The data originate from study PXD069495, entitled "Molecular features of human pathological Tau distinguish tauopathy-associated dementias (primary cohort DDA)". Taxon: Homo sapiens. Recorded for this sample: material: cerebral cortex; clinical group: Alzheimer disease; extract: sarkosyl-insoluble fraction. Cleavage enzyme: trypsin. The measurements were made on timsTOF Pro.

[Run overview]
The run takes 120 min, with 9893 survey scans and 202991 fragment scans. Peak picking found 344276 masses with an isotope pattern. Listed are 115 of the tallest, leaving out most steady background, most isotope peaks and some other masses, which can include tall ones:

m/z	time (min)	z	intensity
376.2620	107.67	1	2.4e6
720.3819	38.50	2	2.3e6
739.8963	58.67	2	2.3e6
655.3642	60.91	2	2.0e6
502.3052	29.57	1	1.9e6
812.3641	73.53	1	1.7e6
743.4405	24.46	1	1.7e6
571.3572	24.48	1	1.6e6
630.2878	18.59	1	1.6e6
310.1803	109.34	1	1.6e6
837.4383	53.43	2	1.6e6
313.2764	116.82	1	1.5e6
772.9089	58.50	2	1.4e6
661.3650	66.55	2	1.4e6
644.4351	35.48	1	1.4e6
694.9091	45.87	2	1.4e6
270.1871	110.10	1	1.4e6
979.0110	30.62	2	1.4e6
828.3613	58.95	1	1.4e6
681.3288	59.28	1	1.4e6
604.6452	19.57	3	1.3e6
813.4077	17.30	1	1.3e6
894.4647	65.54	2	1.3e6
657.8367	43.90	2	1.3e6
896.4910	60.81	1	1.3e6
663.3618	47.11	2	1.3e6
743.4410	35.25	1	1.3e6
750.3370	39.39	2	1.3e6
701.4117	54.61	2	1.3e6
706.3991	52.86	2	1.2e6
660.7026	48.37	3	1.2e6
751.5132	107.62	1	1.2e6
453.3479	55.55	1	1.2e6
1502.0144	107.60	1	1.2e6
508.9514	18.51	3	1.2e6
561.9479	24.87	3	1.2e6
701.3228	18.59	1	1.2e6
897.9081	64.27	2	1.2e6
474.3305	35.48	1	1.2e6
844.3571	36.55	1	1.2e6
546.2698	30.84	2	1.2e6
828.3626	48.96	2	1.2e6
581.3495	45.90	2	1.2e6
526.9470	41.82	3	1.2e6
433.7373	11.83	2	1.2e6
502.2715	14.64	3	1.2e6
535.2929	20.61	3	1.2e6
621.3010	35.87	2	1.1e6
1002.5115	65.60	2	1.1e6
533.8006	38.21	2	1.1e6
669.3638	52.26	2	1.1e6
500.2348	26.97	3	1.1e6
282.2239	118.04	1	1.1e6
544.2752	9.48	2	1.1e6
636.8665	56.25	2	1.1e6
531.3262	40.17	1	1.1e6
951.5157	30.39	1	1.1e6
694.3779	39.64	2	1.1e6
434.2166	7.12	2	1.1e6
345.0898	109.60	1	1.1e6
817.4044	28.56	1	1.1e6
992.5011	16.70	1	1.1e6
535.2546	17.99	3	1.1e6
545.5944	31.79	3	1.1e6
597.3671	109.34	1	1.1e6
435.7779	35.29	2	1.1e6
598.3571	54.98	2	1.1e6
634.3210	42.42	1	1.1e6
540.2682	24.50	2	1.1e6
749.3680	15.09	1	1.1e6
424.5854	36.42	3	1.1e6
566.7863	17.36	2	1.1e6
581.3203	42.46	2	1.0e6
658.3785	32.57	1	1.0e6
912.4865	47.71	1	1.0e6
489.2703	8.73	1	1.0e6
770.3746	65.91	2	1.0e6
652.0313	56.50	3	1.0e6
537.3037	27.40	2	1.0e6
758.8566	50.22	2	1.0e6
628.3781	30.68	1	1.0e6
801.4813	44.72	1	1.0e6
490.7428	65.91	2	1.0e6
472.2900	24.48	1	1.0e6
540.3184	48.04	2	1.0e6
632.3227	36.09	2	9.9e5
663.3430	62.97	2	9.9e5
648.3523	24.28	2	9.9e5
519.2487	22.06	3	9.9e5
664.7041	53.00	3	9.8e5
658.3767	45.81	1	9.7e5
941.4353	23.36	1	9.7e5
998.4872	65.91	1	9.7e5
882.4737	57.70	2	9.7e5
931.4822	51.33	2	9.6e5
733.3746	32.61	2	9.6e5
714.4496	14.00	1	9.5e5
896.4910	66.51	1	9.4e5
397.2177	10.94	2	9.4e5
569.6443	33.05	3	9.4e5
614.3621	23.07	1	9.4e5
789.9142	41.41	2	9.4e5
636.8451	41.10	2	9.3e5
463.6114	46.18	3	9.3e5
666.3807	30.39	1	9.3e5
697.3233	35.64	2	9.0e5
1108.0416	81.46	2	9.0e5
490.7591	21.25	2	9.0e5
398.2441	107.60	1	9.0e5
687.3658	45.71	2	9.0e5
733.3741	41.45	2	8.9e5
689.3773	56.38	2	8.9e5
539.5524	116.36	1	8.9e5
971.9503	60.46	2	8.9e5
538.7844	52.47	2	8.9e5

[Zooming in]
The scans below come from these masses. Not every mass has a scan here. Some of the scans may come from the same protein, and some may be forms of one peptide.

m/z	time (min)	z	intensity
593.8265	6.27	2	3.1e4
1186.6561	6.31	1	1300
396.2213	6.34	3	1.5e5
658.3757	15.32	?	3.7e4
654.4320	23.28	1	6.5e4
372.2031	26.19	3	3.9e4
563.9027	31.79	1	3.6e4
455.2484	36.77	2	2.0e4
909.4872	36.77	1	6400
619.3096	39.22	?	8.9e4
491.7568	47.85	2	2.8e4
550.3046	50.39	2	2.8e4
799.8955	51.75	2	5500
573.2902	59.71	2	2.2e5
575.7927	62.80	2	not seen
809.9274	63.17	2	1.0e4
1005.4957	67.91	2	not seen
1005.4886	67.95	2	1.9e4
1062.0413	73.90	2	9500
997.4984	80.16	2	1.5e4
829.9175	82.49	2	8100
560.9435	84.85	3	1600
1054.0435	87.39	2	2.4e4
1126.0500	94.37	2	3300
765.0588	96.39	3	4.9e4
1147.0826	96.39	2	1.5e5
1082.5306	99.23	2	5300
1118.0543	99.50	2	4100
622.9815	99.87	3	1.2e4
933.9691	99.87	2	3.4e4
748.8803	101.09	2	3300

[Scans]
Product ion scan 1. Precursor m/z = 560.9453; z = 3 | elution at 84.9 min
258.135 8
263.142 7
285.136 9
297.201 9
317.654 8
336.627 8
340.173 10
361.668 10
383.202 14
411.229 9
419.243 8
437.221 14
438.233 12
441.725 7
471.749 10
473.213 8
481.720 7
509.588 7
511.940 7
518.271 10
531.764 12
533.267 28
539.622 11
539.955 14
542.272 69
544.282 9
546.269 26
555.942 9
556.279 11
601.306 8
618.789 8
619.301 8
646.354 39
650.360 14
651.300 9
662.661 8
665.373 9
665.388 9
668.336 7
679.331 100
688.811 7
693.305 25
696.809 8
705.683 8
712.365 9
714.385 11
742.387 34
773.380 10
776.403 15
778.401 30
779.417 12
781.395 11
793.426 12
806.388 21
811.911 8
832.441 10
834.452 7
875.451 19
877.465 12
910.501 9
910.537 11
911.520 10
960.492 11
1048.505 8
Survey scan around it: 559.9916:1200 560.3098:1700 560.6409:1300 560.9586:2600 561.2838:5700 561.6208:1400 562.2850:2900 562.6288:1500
Proposed sequence: RPEYM(ox)LPVHFYGR [fairly confident]
Peak annotations: 340.173 (y5²⁺), 383.202 (b3), 438.233 (y7²⁺), 518.271 (a4), 542.272 (y4), 546.269 (b4), 679.331 (y5), 693.305 (b5), 742.387 (b6-CH4SO), 778.401 (y6), 806.388 (b6), 875.451 (y7)

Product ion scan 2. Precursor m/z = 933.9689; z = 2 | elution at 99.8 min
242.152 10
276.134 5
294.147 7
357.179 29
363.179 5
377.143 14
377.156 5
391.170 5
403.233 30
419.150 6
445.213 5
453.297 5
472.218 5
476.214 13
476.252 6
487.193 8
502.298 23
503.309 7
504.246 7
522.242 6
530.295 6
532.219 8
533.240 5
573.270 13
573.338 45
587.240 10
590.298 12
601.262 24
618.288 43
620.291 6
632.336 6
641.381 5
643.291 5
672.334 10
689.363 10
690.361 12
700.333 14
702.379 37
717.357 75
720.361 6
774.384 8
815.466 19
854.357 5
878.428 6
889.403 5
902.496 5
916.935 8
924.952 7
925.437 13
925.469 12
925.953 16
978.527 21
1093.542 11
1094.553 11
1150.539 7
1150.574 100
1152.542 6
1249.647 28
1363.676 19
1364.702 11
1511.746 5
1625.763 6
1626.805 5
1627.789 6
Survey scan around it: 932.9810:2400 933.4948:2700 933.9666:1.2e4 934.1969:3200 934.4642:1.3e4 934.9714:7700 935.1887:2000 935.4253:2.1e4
Proposed sequence: LQDFNVGDYIEAVLDR [confident]
Peak annotations: 242.152 (b2), 357.179 (b3), 377.143 (internal-DFN), 403.233 (y3), 476.214 (internal-DFNV), 476.252 (a4), 502.298 (y4), 504.246 (b4), 573.338 (y5), 590.298 (a5), 601.262 (b5-NH3), 618.288 (b5), 689.363 (a6), 700.333 (b6-NH3), 702.379 (y6), 717.357 (b6), 774.384 (b7), 815.466 (y7), 889.403 (b8), 924.952 (prec-H2O²⁺), 925.437 (prec-NH3²⁺), 978.527 (y8), 1093.542 (y9), 1094.553 (y9 iso1), 1150.574 (y10), 1249.647 (y11), 1363.676 (y12), 1625.763 (y14)

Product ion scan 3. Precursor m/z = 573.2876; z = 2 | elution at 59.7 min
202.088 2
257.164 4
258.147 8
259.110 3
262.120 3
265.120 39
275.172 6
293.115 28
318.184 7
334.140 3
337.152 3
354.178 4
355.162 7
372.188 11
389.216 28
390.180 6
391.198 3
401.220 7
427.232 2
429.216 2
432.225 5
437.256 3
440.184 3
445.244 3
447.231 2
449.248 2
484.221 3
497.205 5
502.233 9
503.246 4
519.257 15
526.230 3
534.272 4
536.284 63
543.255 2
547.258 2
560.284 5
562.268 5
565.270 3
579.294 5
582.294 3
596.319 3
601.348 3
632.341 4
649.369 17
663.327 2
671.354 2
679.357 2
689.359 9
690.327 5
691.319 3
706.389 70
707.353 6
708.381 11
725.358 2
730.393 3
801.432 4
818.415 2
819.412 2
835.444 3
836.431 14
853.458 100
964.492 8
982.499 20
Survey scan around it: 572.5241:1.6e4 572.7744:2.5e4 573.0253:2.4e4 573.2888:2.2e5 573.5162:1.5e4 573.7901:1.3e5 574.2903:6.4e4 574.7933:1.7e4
Proposed sequence: YEFGIFNQK [confident]
Peak annotations: 258.147 (y2-NH3), 262.120 (internal-FN), 265.120 (a2), 275.172 (y2), 293.115 (b2), 318.184 (internal-FGI), 334.140 (internal-EFG), 372.188 (y3-NH3), 389.216 (y3), 390.180 (internal-FNQ), 427.232 (y7²⁺), 432.225 (internal-GIFN), 440.184 (b3), 497.205 (b4), 519.257 (y4-NH3), 536.284 (y4), 632.341 (y5-NH3), 649.369 (y5), 689.359 (y6-NH3), 706.389 (y6), 836.431 (y7-NH3), 853.458 (y7), 964.492 (y8-H2O), 982.499 (y8)

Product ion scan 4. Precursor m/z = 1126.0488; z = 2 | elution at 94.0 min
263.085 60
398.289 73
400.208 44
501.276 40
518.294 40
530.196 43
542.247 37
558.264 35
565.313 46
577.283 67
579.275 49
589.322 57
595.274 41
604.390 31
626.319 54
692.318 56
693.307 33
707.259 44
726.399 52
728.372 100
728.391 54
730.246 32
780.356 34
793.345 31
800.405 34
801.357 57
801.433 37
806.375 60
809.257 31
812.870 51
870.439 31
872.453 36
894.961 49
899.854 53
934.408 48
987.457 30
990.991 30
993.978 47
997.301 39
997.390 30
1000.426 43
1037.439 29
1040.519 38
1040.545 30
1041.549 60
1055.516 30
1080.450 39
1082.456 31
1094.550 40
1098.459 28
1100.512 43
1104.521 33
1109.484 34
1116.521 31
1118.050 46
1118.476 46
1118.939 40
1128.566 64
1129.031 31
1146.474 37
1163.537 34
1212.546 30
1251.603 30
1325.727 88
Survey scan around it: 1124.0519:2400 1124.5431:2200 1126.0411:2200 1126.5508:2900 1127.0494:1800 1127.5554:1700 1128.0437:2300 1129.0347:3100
Proposed sequence: AAC(pam)FLDSM(ox)ATLGLAAYGYGIR [leaning]
Peak annotations: 565.313 (y5), 577.283 (b5), 692.318 (b6), 728.372 (y6), 870.439 (y8), 1040.545 (y10), 1080.450 (b10-H2O), 1098.459 (b10), 1325.727 (y13)

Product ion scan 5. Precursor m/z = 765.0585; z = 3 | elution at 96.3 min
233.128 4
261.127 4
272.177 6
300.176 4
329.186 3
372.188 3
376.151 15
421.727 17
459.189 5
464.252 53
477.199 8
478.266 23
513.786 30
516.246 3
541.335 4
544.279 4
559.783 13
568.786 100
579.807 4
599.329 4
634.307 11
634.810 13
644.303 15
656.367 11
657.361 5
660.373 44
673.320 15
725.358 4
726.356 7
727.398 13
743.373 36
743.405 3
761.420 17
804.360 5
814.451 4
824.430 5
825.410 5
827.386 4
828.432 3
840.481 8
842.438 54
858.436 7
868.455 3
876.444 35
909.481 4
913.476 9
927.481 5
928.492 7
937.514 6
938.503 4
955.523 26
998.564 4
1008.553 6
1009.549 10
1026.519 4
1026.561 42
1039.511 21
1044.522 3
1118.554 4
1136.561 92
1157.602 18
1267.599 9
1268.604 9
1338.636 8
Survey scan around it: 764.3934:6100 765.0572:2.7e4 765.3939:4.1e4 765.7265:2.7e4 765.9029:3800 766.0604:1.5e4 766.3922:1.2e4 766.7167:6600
Proposed sequence: WLDTQVVLAMPYDTPVPGYK [confident]
Peak annotations: 272.177 (a2), 376.151 (internal-PYD), 464.252 (y4), 477.199 (internal-PYDT), 516.246 (b4), 559.783 (y10-H2O²⁺), 568.786 (y10²⁺), 634.307 (y11²⁺), 634.810 (y11²⁺ iso1), 644.303 (b5), 660.373 (y6), 673.320 (internal-PYDTPV), 725.358 (b6-H2O), 743.373 (b6), 743.405 (y7-H2O), 761.420 (y7), 814.451 (a7), 824.430 (b7-H2O), 825.410 (b7-NH3), 842.438 (b7), 858.436 (y8-H2O), 876.444 (y8), 937.514 (b8-H2O), 938.503 (b8-NH3), 955.523 (b8), 998.564 (a9), 1008.553 (b9-H2O), 1026.561 (b9), 1039.511 (y9), 1118.554 (y10-H2O), 1136.561 (y10), 1157.602 (b10), 1267.599 (y11), 1268.604 (y11 iso1), 1338.636 (y12)

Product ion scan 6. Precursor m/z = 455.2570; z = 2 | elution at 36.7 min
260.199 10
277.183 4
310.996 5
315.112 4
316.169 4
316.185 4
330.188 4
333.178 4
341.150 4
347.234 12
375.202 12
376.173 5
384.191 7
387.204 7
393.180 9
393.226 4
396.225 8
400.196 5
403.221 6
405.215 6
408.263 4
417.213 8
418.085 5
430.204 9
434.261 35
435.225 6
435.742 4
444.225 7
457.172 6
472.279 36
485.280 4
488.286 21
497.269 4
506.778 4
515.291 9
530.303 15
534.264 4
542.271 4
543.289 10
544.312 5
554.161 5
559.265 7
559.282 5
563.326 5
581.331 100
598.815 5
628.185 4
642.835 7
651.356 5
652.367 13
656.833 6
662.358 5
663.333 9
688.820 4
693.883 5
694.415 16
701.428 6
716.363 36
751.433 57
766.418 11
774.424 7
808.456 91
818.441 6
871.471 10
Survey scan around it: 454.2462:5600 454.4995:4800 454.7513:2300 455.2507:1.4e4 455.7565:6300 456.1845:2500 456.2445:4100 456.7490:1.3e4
Proposed sequence: TGGIFSVTK [confident]
Peak annotations: 347.234 (y3), 375.202 (internal-GGIF), 396.225 (y8-NH3²⁺), 405.215 (internal-GIFS), 434.261 (y4), 435.225 (internal-FSVT), 563.326 (y5-H2O), 581.331 (y5), 662.358 (b7), 694.415 (y6), 751.433 (y7), 808.456 (y8)

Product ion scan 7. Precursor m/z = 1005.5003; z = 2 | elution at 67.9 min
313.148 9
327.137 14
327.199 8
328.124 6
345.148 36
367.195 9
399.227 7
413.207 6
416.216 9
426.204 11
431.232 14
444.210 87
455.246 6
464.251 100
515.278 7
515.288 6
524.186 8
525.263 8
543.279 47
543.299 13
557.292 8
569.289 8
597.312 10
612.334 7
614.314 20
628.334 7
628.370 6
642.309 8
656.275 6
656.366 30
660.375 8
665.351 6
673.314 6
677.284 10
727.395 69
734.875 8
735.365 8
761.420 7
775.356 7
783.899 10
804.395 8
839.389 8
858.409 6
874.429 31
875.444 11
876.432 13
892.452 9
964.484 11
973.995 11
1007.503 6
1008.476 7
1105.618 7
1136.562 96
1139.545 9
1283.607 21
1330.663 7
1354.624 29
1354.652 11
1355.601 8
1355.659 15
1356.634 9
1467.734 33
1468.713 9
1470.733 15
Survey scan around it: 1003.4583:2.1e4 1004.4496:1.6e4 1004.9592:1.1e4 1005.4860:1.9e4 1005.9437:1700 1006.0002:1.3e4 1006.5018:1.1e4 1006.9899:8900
Compared with scan 5, this peptide measures about 283.17 Da lighter. The peaks in common include that scan's y4, y6, y7, y8 and y10. Shifted by that mass: that scan's b10 to 874.429 (b8 here).
Proposed sequence: DTQVVLAM(ox)PYDTPVPGYK [confident]
Peak annotations: 367.195 (y3), 416.216 (a4), 426.204 (b4-H2O), 431.232 (internal-VLAM(ox)), 444.210 (b4), 464.251 (y4), 525.263 (b5-H2O), 543.279 (b5), 628.370 (a6), 642.309 (y11²⁺), 656.366 (b6), 660.375 (y6), 727.395 (b7), 761.420 (y7), 783.899 (y14²⁺), 874.429 (b8), 876.432 (y8), 1136.562 (y10), 1283.607 (y11), 1354.624 (y12), 1467.734 (y13)

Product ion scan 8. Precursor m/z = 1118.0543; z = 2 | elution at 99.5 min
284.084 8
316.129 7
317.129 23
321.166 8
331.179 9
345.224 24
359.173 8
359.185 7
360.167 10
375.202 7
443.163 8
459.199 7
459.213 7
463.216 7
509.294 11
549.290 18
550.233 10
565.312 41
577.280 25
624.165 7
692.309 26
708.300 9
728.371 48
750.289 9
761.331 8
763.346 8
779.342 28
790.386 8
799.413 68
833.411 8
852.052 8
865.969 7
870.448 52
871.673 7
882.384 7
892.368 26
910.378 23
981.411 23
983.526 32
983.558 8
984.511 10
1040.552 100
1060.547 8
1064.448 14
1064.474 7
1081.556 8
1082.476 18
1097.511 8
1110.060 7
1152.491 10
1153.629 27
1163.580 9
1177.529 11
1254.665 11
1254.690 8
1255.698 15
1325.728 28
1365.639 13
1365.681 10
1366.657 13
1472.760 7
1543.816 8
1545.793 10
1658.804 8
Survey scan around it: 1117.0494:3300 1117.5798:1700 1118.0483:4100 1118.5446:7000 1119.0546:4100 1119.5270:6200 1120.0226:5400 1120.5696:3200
Proposed sequence: AAC(pam)FLDSMATLGLAAYGYGIR [confident]
Peak annotations: 317.129 (b3), 345.224 (y3), 463.216 (internal-FLDS), 549.290 (a5), 550.233 (internal-C(pam)FLD), 565.312 (y5), 577.280 (b5), 692.309 (b6), 728.371 (y6), 761.331 (b7-H2O), 779.342 (b7), 799.413 (y7), 870.448 (y8), 882.384 (a8), 892.368 (b8-H2O), 910.378 (b8), 981.411 (b9), 983.526 (y9), 1040.552 (y10), 1064.448 (b10-H2O), 1082.476 (b10), 1153.629 (y11), 1177.529 (b11-H2O), 1254.690 (y12), 1325.728 (y13), 1365.639 (b13), 1543.816 (y15), 1658.804 (y16)

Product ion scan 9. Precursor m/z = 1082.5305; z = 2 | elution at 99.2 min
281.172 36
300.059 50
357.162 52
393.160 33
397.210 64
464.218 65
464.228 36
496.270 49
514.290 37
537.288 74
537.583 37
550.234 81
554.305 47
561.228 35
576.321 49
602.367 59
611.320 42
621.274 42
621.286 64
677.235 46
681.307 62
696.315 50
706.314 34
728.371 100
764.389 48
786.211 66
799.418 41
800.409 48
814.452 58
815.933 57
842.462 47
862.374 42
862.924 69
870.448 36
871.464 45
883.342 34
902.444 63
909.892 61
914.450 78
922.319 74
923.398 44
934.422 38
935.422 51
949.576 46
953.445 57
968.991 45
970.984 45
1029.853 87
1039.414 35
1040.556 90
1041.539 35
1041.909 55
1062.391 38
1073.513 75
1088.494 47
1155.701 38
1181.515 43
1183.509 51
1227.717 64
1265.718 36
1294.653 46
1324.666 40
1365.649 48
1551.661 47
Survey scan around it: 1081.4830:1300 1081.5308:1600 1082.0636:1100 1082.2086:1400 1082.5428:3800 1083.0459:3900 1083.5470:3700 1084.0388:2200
Compared with scan 8, this peptide measures about 71.05 Da lighter. Recurring here: that scan's y6, y7, y8 and y10. Moved by the same mass: that scan's b6 to 621.274 (b5 here).
Proposed sequence: AC(pam)FLDSMATLGLAAYGYGIR [leaning]
Peak annotations: 393.160 (b3), 621.274 (b5), 728.371 (y6), 799.418 (y7), 870.448 (y8), 1040.556 (y10), 1073.513 (prec-H2O²⁺), 1181.515 (b11), 1365.649 (b13)

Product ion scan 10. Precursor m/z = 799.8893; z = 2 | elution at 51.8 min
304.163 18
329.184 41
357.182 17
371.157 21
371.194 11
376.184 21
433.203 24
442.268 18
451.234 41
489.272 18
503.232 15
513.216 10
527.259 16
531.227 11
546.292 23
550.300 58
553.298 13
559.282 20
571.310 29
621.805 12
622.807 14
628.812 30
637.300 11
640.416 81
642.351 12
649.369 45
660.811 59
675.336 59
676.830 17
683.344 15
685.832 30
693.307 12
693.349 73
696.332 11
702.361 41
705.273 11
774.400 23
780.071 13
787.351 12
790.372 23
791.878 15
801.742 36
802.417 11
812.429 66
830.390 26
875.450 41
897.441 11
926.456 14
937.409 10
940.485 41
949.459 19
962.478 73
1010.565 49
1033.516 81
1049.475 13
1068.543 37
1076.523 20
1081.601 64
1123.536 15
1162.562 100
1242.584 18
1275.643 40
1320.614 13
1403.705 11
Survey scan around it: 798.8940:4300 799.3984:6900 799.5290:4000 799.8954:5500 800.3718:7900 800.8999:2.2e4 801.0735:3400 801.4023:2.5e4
Proposed sequence: LDQC(pam)QQYVVFER [confident]
Peak annotations: 304.163 (y2), 329.184 (a3), 357.182 (b3), 451.234 (y3), 503.232 (a4), 513.216 (b4-H2O), 531.227 (b4), 550.300 (y4), 621.805 (y9²⁺), 649.369 (y5), 676.830 (y10-H2O²⁺), 685.832 (y10²⁺), 787.351 (b6), 812.429 (y6), 940.485 (y7), 1049.475 (b8), 1068.543 (y8), 1242.584 (y9)

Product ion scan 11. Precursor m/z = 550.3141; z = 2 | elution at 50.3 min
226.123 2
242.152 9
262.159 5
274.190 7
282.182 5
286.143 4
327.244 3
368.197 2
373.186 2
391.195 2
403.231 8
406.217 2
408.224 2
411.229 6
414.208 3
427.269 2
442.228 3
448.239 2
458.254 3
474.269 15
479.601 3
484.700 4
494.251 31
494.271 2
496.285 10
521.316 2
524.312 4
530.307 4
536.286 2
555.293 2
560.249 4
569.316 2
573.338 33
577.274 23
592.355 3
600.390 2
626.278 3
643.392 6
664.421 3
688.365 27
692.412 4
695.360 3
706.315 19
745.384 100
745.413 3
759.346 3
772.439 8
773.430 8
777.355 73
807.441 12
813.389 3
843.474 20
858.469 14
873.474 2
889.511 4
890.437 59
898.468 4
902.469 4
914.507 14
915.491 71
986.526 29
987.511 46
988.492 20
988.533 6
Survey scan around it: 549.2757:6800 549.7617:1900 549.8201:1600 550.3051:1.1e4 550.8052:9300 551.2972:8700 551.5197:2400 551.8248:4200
Proposed sequence: LAGLGDVAEVR [confident]
Peak annotations: 242.152 (b3), 274.190 (y2), 286.143 (internal-LGD), 403.231 (y3), 458.254 (y9²⁺), 474.269 (y4), 573.338 (y5), 688.365 (y6), 745.384 (y7), 858.469 (y8), 898.468 (y9-NH3), 915.491 (y9), 986.526 (y10)

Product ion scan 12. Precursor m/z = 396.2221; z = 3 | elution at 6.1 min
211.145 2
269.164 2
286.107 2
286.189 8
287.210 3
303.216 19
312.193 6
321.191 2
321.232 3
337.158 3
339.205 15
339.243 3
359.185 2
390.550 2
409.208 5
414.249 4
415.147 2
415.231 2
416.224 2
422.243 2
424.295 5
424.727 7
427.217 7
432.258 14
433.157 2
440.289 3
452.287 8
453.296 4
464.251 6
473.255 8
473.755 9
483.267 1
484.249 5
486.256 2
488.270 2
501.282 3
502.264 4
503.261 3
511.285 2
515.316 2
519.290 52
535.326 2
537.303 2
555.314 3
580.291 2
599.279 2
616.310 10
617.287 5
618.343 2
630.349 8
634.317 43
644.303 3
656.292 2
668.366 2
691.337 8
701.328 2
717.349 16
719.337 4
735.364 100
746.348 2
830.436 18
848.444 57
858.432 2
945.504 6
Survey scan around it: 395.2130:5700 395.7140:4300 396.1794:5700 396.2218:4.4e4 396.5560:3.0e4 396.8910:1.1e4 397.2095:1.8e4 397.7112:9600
Proposed sequence: (ac)-AKPLTDSEKR [confident]
Peak annotations: 211.145 (internal-PL), 286.189 (y2-NH3), 303.216 (y2), 312.193 (internal-PLT), 321.191 (b3-H2O), 339.205 (b3), 339.243 (internal-KPL), 359.185 (y6-H2O²⁺), 390.550 (prec-NH3³⁺), 414.249 (y3-H2O), 415.231 (y3-NH3), 424.295 (a4), 424.727 (y7²⁺), 427.217 (internal-PLTD), 432.258 (y3), 433.157 (internal-TDSE), 440.289 (internal-KPLT), 452.287 (b4), 464.251 (y8-H2O²⁺), 473.255 (y8²⁺), 473.755 (y8²⁺ iso1), 501.282 (y4-H2O), 502.264 (y4-NH3), 519.290 (y4), 535.326 (b5-H2O), 537.303 (y9²⁺), 616.310 (y5-H2O), 617.287 (y5-NH3), 634.317 (y5), 668.366 (b6), 717.349 (y6-H2O), 735.364 (y6), 830.436 (y7-H2O), 848.444 (y7), 945.504 (y8)

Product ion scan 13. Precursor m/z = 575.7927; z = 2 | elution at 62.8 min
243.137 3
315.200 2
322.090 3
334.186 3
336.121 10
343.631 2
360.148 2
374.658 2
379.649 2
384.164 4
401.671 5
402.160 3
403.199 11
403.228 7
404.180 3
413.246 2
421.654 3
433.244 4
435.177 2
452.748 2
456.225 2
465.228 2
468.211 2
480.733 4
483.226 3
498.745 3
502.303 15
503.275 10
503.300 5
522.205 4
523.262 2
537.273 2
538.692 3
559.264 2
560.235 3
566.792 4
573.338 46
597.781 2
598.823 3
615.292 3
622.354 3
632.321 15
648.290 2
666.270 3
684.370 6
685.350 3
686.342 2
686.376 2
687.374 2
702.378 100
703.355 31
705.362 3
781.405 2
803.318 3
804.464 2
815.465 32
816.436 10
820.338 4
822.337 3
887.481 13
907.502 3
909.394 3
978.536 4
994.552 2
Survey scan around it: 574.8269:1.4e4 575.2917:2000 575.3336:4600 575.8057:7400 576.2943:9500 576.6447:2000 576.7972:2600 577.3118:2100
Against scan 2, the neutral mass is about 716.35 Da lighter. The peaks in common include scan 2's y3, y4, y5, y6, y7 and y8.
Proposed sequence: GDYIEAVLDR [confident]
Peak annotations: 243.137 (internal-IE), 336.121 (b3), 403.228 (y3), 502.303 (y4), 560.235 (b5-H2O), 566.792 (prec-H2O²⁺), 573.338 (y5), 684.370 (y6-H2O), 685.350 (y6-NH3), 702.378 (y6), 815.465 (y7), 978.536 (y8)

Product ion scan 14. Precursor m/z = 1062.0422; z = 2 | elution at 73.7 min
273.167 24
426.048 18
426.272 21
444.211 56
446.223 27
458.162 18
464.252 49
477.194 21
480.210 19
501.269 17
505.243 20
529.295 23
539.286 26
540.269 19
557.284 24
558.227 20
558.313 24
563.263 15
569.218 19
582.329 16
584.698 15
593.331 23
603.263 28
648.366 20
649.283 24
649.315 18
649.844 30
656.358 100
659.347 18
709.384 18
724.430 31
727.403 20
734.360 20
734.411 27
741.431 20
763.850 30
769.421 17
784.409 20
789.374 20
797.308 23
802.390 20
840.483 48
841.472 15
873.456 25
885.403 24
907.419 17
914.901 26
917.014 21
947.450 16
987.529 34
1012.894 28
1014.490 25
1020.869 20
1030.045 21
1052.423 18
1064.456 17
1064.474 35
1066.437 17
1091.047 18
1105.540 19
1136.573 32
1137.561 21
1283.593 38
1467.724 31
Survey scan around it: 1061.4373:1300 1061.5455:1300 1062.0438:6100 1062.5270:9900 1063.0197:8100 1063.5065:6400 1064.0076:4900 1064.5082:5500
Proposed sequence: LDTQVVLAM(ox)PYDTPVPGYK [doubtful]
Peak annotations: 444.211 (internal-DTQV), 464.252 (y4), 529.295 (a5), 539.286 (b5-H2O), 540.269 (b5-NH3), 557.284 (b5), 656.358 (b6), 734.360 (y13²⁺), 840.483 (b8), 987.529 (b9), 1030.045 (prec-CH4SO²⁺), 1136.573 (y10), 1283.593 (y11), 1467.724 (y13)

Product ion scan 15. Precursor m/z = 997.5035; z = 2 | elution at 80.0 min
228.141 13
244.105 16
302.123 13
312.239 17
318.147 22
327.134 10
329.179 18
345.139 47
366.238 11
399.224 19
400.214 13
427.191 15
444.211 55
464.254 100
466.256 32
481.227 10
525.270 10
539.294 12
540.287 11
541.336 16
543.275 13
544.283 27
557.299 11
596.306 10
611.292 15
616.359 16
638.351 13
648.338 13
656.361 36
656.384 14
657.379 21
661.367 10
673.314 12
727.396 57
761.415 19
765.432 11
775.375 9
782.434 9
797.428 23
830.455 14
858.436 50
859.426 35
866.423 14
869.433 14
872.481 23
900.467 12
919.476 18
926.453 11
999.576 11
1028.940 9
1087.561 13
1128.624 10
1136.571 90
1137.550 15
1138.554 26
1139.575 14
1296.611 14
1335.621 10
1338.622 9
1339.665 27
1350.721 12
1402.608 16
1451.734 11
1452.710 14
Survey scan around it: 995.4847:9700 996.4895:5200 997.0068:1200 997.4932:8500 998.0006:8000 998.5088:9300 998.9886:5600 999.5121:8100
Relative to scan 7, this peptide measures about 15.99 Da lighter. The peaks in common include scan 7's b4, b5, b6, b7, y4, y7 and y10. Moved by the same mass: scan 7's b8 to 858.436, y12 to 1338.622, y13 to 1451.734.
Proposed sequence: DTQVVLAMPYDTPVPGYK [fairly confident]
Peak annotations: 327.134 (b3-H2O), 329.179 (internal-TQV), 345.139 (b3), 444.211 (b4), 464.254 (y4), 525.270 (b5-H2O), 543.275 (b5), 638.351 (b6-H2O), 656.361 (b6), 673.314 (internal-PYDTPV), 727.396 (b7), 761.415 (y7), 858.436 (b8), 859.426 (y8-NH3), 1136.571 (y10), 1338.622 (y12), 1451.734 (y13)

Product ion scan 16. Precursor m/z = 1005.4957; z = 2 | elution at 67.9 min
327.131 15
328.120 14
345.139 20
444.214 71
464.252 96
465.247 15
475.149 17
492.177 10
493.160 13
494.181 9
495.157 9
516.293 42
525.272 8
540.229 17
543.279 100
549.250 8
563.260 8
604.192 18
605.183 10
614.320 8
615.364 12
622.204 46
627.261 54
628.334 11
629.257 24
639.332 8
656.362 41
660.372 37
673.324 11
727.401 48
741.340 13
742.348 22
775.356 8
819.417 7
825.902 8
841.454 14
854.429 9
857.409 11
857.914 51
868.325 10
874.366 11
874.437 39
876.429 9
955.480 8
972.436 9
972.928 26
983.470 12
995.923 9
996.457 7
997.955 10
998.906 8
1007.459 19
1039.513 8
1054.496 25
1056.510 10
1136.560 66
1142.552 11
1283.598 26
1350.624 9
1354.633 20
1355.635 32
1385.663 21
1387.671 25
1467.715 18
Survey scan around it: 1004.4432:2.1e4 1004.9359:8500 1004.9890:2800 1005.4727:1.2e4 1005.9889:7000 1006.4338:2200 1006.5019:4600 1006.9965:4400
Same precursor as scan 7 and at about the same time. Recurring here: that scan's b7, b8, y4, y6, y10, y11, y12 and y13.
Proposed sequence: DTQVVLAM(ox)PYDTPVPGYK [confident]
Peak annotations: 327.131 (b3-H2O), 328.120 (b3-NH3), 345.139 (b3), 444.214 (b4), 464.252 (y4), 525.272 (b5-H2O), 543.279 (b5), 639.332 (b6-NH3), 656.362 (b6), 660.372 (y6), 673.324 (internal-PYDTPV), 727.401 (b7), 857.409 (b8-NH3), 874.437 (b8), 1039.513 (y9), 1136.560 (y10), 1283.598 (y11), 1350.624 (b12), 1354.633 (y12), 1355.635 (y12 iso1), 1467.715 (y13)

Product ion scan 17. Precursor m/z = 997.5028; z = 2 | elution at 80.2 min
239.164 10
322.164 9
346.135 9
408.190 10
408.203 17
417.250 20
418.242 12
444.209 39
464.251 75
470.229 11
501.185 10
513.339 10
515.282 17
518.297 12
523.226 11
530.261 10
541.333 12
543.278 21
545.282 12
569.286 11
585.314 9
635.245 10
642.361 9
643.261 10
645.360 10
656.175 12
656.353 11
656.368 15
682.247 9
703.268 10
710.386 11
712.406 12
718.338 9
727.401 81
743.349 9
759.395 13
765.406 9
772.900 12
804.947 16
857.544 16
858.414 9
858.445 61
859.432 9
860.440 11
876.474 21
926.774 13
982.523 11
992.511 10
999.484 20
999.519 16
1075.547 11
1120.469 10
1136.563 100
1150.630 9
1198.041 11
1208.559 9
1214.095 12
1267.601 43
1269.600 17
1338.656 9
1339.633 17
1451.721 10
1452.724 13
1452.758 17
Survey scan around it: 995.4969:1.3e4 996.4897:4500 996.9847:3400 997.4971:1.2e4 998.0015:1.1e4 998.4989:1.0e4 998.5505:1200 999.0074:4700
The same precursor as scan 15 and at about the same time. Recurring here: that scan's b4, b5, b6, b7, b8, y4, y10 and y13.
Proposed sequence: DTQVVLAMPYDTPVPGYK [fairly confident]
Peak annotations: 444.209 (b4), 464.251 (y4), 515.282 (a5), 543.278 (b5), 656.368 (b6), 727.401 (b7), 858.445 (b8), 859.432 (y8-NH3), 1136.563 (y10), 1267.601 (y11), 1338.656 (y12), 1451.721 (y13), 1452.724 (y13 iso1)

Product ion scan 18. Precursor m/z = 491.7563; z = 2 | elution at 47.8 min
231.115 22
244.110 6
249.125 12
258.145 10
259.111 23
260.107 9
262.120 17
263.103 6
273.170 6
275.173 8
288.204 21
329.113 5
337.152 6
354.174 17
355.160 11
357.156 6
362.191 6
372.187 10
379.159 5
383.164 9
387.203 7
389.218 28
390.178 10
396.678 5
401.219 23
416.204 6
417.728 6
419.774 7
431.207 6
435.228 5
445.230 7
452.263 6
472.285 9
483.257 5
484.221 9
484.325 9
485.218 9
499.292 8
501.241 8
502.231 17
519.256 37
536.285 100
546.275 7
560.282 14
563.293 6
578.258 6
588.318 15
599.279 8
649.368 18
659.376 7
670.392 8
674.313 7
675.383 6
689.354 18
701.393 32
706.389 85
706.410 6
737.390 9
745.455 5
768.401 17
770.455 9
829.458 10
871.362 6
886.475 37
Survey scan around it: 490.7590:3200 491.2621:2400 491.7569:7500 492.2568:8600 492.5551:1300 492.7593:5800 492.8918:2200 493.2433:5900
Against scan 3, the neutral mass is about 163.06 Da lighter. The peaks in common include that scan's y2, y3, y4, y5 and y6.
Proposed sequence: EFGIFNQK [confident]
Peak annotations: 249.125 (a2), 258.145 (y2-NH3), 259.111 (b2-H2O), 275.173 (y2), 372.187 (y3-NH3), 389.218 (y3), 390.178 (internal-FNQ), 519.256 (y4-NH3), 536.285 (y4), 649.368 (y5), 706.389 (y6)

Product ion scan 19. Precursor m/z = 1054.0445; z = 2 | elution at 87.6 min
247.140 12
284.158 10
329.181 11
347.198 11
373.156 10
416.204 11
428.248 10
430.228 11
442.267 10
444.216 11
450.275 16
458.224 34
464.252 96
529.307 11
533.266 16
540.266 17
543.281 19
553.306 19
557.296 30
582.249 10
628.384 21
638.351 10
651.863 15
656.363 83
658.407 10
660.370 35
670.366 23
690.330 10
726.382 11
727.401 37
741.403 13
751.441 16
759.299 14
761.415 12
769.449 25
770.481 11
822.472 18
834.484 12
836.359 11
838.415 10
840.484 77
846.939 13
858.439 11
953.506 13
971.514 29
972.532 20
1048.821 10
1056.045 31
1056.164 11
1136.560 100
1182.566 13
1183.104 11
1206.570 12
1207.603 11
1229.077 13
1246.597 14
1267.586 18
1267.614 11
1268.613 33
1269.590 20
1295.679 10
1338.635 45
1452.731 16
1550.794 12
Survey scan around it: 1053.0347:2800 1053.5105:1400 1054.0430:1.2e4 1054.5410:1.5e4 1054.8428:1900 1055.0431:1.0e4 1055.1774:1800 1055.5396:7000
Against scan 15, the neutral mass is about 113.08 Da heavier. Shared peaks include scan 15's y4, y7, y10 and y12. Shifted by that mass: that scan's b3 to 458.224 (b4 here), b4 to 557.296 (b5 here), b5 to 656.363 (b6 here), b6 to 769.449 (b7 here), b7 to 840.484 (b8 here).
Proposed sequence: LDTQVVLAMPYDTPVPGYK [confident]
Peak annotations: 329.181 (internal-TQV), 428.248 (internal-TQVV), 430.228 (a4), 458.224 (b4), 464.252 (y4), 540.266 (b5-NH3), 557.296 (b5), 638.351 (b6-H2O), 656.363 (b6), 660.370 (y6), 751.441 (b7-H2O), 761.415 (y7), 769.449 (b7), 822.472 (b8-H2O), 840.484 (b8), 858.439 (y8-H2O), 953.506 (b9-H2O), 971.514 (b9), 1136.560 (y10), 1267.614 (y11), 1338.635 (y12), 1550.794 (y14)

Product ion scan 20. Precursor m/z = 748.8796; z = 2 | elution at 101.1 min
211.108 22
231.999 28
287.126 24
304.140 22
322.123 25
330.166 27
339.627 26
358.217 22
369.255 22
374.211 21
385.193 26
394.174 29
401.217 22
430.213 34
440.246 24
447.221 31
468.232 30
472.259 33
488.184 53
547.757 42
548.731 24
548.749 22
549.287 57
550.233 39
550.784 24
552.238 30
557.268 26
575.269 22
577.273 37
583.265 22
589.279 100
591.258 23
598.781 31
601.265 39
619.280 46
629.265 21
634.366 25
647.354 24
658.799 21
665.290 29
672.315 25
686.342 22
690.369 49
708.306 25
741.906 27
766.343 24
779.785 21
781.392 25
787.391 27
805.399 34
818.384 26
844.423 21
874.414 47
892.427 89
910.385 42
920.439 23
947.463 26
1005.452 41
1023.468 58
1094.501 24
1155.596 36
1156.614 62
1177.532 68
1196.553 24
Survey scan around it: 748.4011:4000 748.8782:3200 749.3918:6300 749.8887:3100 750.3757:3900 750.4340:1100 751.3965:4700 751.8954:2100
Proposed sequence: LAAC(pam)FLDSMATLGL [confident]
Peak annotations: 430.213 (b4), 549.287 (a5), 550.233 (internal-C(pam)FLD), 577.273 (b5), 690.369 (b6), 787.391 (b7-H2O), 805.399 (b7), 874.414 (b8-H2O), 892.427 (b8), 1005.452 (b9-H2O), 1023.468 (b9), 1094.501 (b10), 1177.532 (b11-H2O)

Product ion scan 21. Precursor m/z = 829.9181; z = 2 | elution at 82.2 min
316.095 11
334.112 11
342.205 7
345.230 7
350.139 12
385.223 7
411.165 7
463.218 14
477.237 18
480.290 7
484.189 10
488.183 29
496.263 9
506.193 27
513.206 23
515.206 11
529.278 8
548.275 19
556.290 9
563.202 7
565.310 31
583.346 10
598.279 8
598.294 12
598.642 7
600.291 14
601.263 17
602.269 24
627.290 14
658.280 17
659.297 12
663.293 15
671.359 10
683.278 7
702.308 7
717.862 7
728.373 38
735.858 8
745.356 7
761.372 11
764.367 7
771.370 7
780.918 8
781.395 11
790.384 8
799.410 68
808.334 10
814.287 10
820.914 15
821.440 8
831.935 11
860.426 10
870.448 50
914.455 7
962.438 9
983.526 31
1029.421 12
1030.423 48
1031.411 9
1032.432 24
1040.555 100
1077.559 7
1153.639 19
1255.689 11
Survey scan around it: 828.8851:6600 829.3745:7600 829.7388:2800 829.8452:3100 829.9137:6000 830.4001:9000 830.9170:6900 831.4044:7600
Against scan 8, this peptide measures about 576.27 Da lighter. Shared peaks include scan 8's y3, y5, y6, y7, y8, y9, y10 and y11. Moved by the same mass: that scan's b8 to 334.112 (b3 here), b10 to 506.193 (b5 here).
Proposed sequence: DSMATLGLAAYGYGIR [confident]
Peak annotations: 316.095 (b3-H2O), 334.112 (b3), 345.230 (y3), 488.183 (b5-H2O), 506.193 (b5), 565.310 (y5), 601.263 (b6-H2O), 658.280 (b7-H2O), 728.373 (y6), 771.370 (b8-H2O), 799.410 (y7), 820.914 (prec-H2O²⁺), 860.426 (b9), 870.448 (y8), 983.526 (y9), 1040.555 (y10), 1153.639 (y11)

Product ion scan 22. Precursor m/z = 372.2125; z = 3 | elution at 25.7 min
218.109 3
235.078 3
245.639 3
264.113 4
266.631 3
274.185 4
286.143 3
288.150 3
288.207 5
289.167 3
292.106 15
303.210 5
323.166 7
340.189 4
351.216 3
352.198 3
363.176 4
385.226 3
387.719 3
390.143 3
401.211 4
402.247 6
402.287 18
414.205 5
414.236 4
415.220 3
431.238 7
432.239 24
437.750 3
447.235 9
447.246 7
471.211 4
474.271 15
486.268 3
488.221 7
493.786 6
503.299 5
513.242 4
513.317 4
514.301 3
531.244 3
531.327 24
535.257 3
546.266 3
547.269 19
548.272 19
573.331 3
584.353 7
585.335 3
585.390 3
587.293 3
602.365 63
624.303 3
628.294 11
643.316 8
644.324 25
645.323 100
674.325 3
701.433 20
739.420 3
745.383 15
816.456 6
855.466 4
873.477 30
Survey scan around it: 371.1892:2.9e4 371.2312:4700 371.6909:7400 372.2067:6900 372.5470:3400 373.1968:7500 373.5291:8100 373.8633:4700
Proposed sequence: AGLGDVAEVRK [confident]
Peak annotations: 303.210 (y2), 351.216 (y6²⁺), 402.287 (y3), 414.205 (b5), 493.786 (y9²⁺), 513.317 (y4-H2O), 514.301 (y4-NH3), 531.327 (y4), 584.353 (y5-H2O), 585.335 (y5-NH3), 602.365 (y5), 701.433 (y6), 816.456 (y7), 855.466 (y8-H2O), 873.477 (y8)

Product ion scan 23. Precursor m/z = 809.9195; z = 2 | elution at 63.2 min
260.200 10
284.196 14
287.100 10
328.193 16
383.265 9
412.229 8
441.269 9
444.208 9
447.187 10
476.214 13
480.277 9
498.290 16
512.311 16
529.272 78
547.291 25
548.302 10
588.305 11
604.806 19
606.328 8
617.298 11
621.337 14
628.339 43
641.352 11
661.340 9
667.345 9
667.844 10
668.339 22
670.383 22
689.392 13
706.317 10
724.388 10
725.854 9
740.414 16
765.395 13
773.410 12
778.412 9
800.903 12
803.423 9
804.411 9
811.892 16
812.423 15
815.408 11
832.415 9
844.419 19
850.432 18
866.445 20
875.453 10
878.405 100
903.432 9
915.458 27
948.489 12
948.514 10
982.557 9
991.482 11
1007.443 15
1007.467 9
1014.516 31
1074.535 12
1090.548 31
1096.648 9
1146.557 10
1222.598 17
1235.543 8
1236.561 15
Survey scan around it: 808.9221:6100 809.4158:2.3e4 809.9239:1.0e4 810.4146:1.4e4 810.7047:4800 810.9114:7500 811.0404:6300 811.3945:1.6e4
Proposed sequence: LQLC(pam)VFQQDVQQV [tentative] / AVLVDLEPGTM(ox)DSVR at M+1 [doubtful]
Peak annotations for the leading candidate: 529.272 (b4), 588.305 (y5), 628.339 (b5), 800.903 (prec-H2O²⁺), 844.419 (y7), 991.482 (y8), 1014.516 (b8-NH3), 1090.548 (y9), 1146.557 (b9)

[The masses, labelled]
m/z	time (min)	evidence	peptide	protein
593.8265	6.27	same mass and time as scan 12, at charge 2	(ac)-AKPLTDSEKR	PYGB
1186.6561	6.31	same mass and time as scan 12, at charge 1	(ac)-AKPLTDSEKR	PYGB
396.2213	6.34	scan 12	(ac)-AKPLTDSEKR	PYGB
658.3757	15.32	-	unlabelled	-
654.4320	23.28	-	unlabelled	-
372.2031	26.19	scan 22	AGLGDVAEVRK	PYGB
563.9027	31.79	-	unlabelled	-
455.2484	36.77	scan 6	TGGIFSVTK	TMEM263
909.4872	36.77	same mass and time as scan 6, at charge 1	TGGIFSVTK	TMEM263
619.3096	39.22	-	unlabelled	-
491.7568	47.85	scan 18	EFGIFNQK	PYGB (or a close relative)
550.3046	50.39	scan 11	LAGLGDVAEVR	PYGB
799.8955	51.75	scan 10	LDQC(pam)QQYVVFER	TRIO (or a close relative)
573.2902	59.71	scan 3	YEFGIFNQK	PYGB (or a close relative)
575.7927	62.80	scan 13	GDYIEAVLDR	PYGB
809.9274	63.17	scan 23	LQLC(pam)VFQQDVQQV (uncertain)	TRIO (or a close relative), if the peptide is right
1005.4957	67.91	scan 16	DTQVVLAM(ox)PYDTPVPGYK	PYGB
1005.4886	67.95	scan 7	DTQVVLAM(ox)PYDTPVPGYK	PYGB
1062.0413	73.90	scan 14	LDTQVVLAM(ox)PYDTPVPGYK (only a guess)	PYGB, if the peptide is right
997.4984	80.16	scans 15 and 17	DTQVVLAMPYDTPVPGYK	PYGB
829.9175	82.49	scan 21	DSMATLGLAAYGYGIR	PYGB (or a close relative)
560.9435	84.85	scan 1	RPEYM(ox)LPVHFYGR	PYGB
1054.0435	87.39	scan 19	LDTQVVLAMPYDTPVPGYK	PYGB
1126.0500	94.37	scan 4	AAC(pam)FLDSM(ox)ATLGLAAYGYGIR (uncertain)	PYGB (or a close relative), if the peptide is right
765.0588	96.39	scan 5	WLDTQVVLAMPYDTPVPGYK	PYGB
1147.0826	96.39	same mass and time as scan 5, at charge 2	WLDTQVVLAMPYDTPVPGYK	PYGB
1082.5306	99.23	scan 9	AC(pam)FLDSMATLGLAAYGYGIR (uncertain)	PYGB (or a close relative), if the peptide is right
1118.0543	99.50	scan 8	AAC(pam)FLDSMATLGLAAYGYGIR	PYGB (or a close relative)
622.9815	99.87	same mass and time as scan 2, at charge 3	LQDFNVGDYIEAVLDR	PYGB
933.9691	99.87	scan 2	LQDFNVGDYIEAVLDR	PYGB
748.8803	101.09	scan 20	LAAC(pam)FLDSMATLGL	PYGB (or a close relative)

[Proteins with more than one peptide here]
- Scans 1, 2, 3, 5, 7, 8, 11, 12, 13, 15, 16, 17, 18, 19, 20, 21 and 22: 14 peptides of Glycogen phosphorylase, brain form (PYGB, P11216). These scans cover residues 2-11, 19-30, 140-170, 194-206, 216-235 and 255-270 of its 843 residues. 5 of the peptides could also come from a close relative. Scans 4, 9 and 14 may belong here too.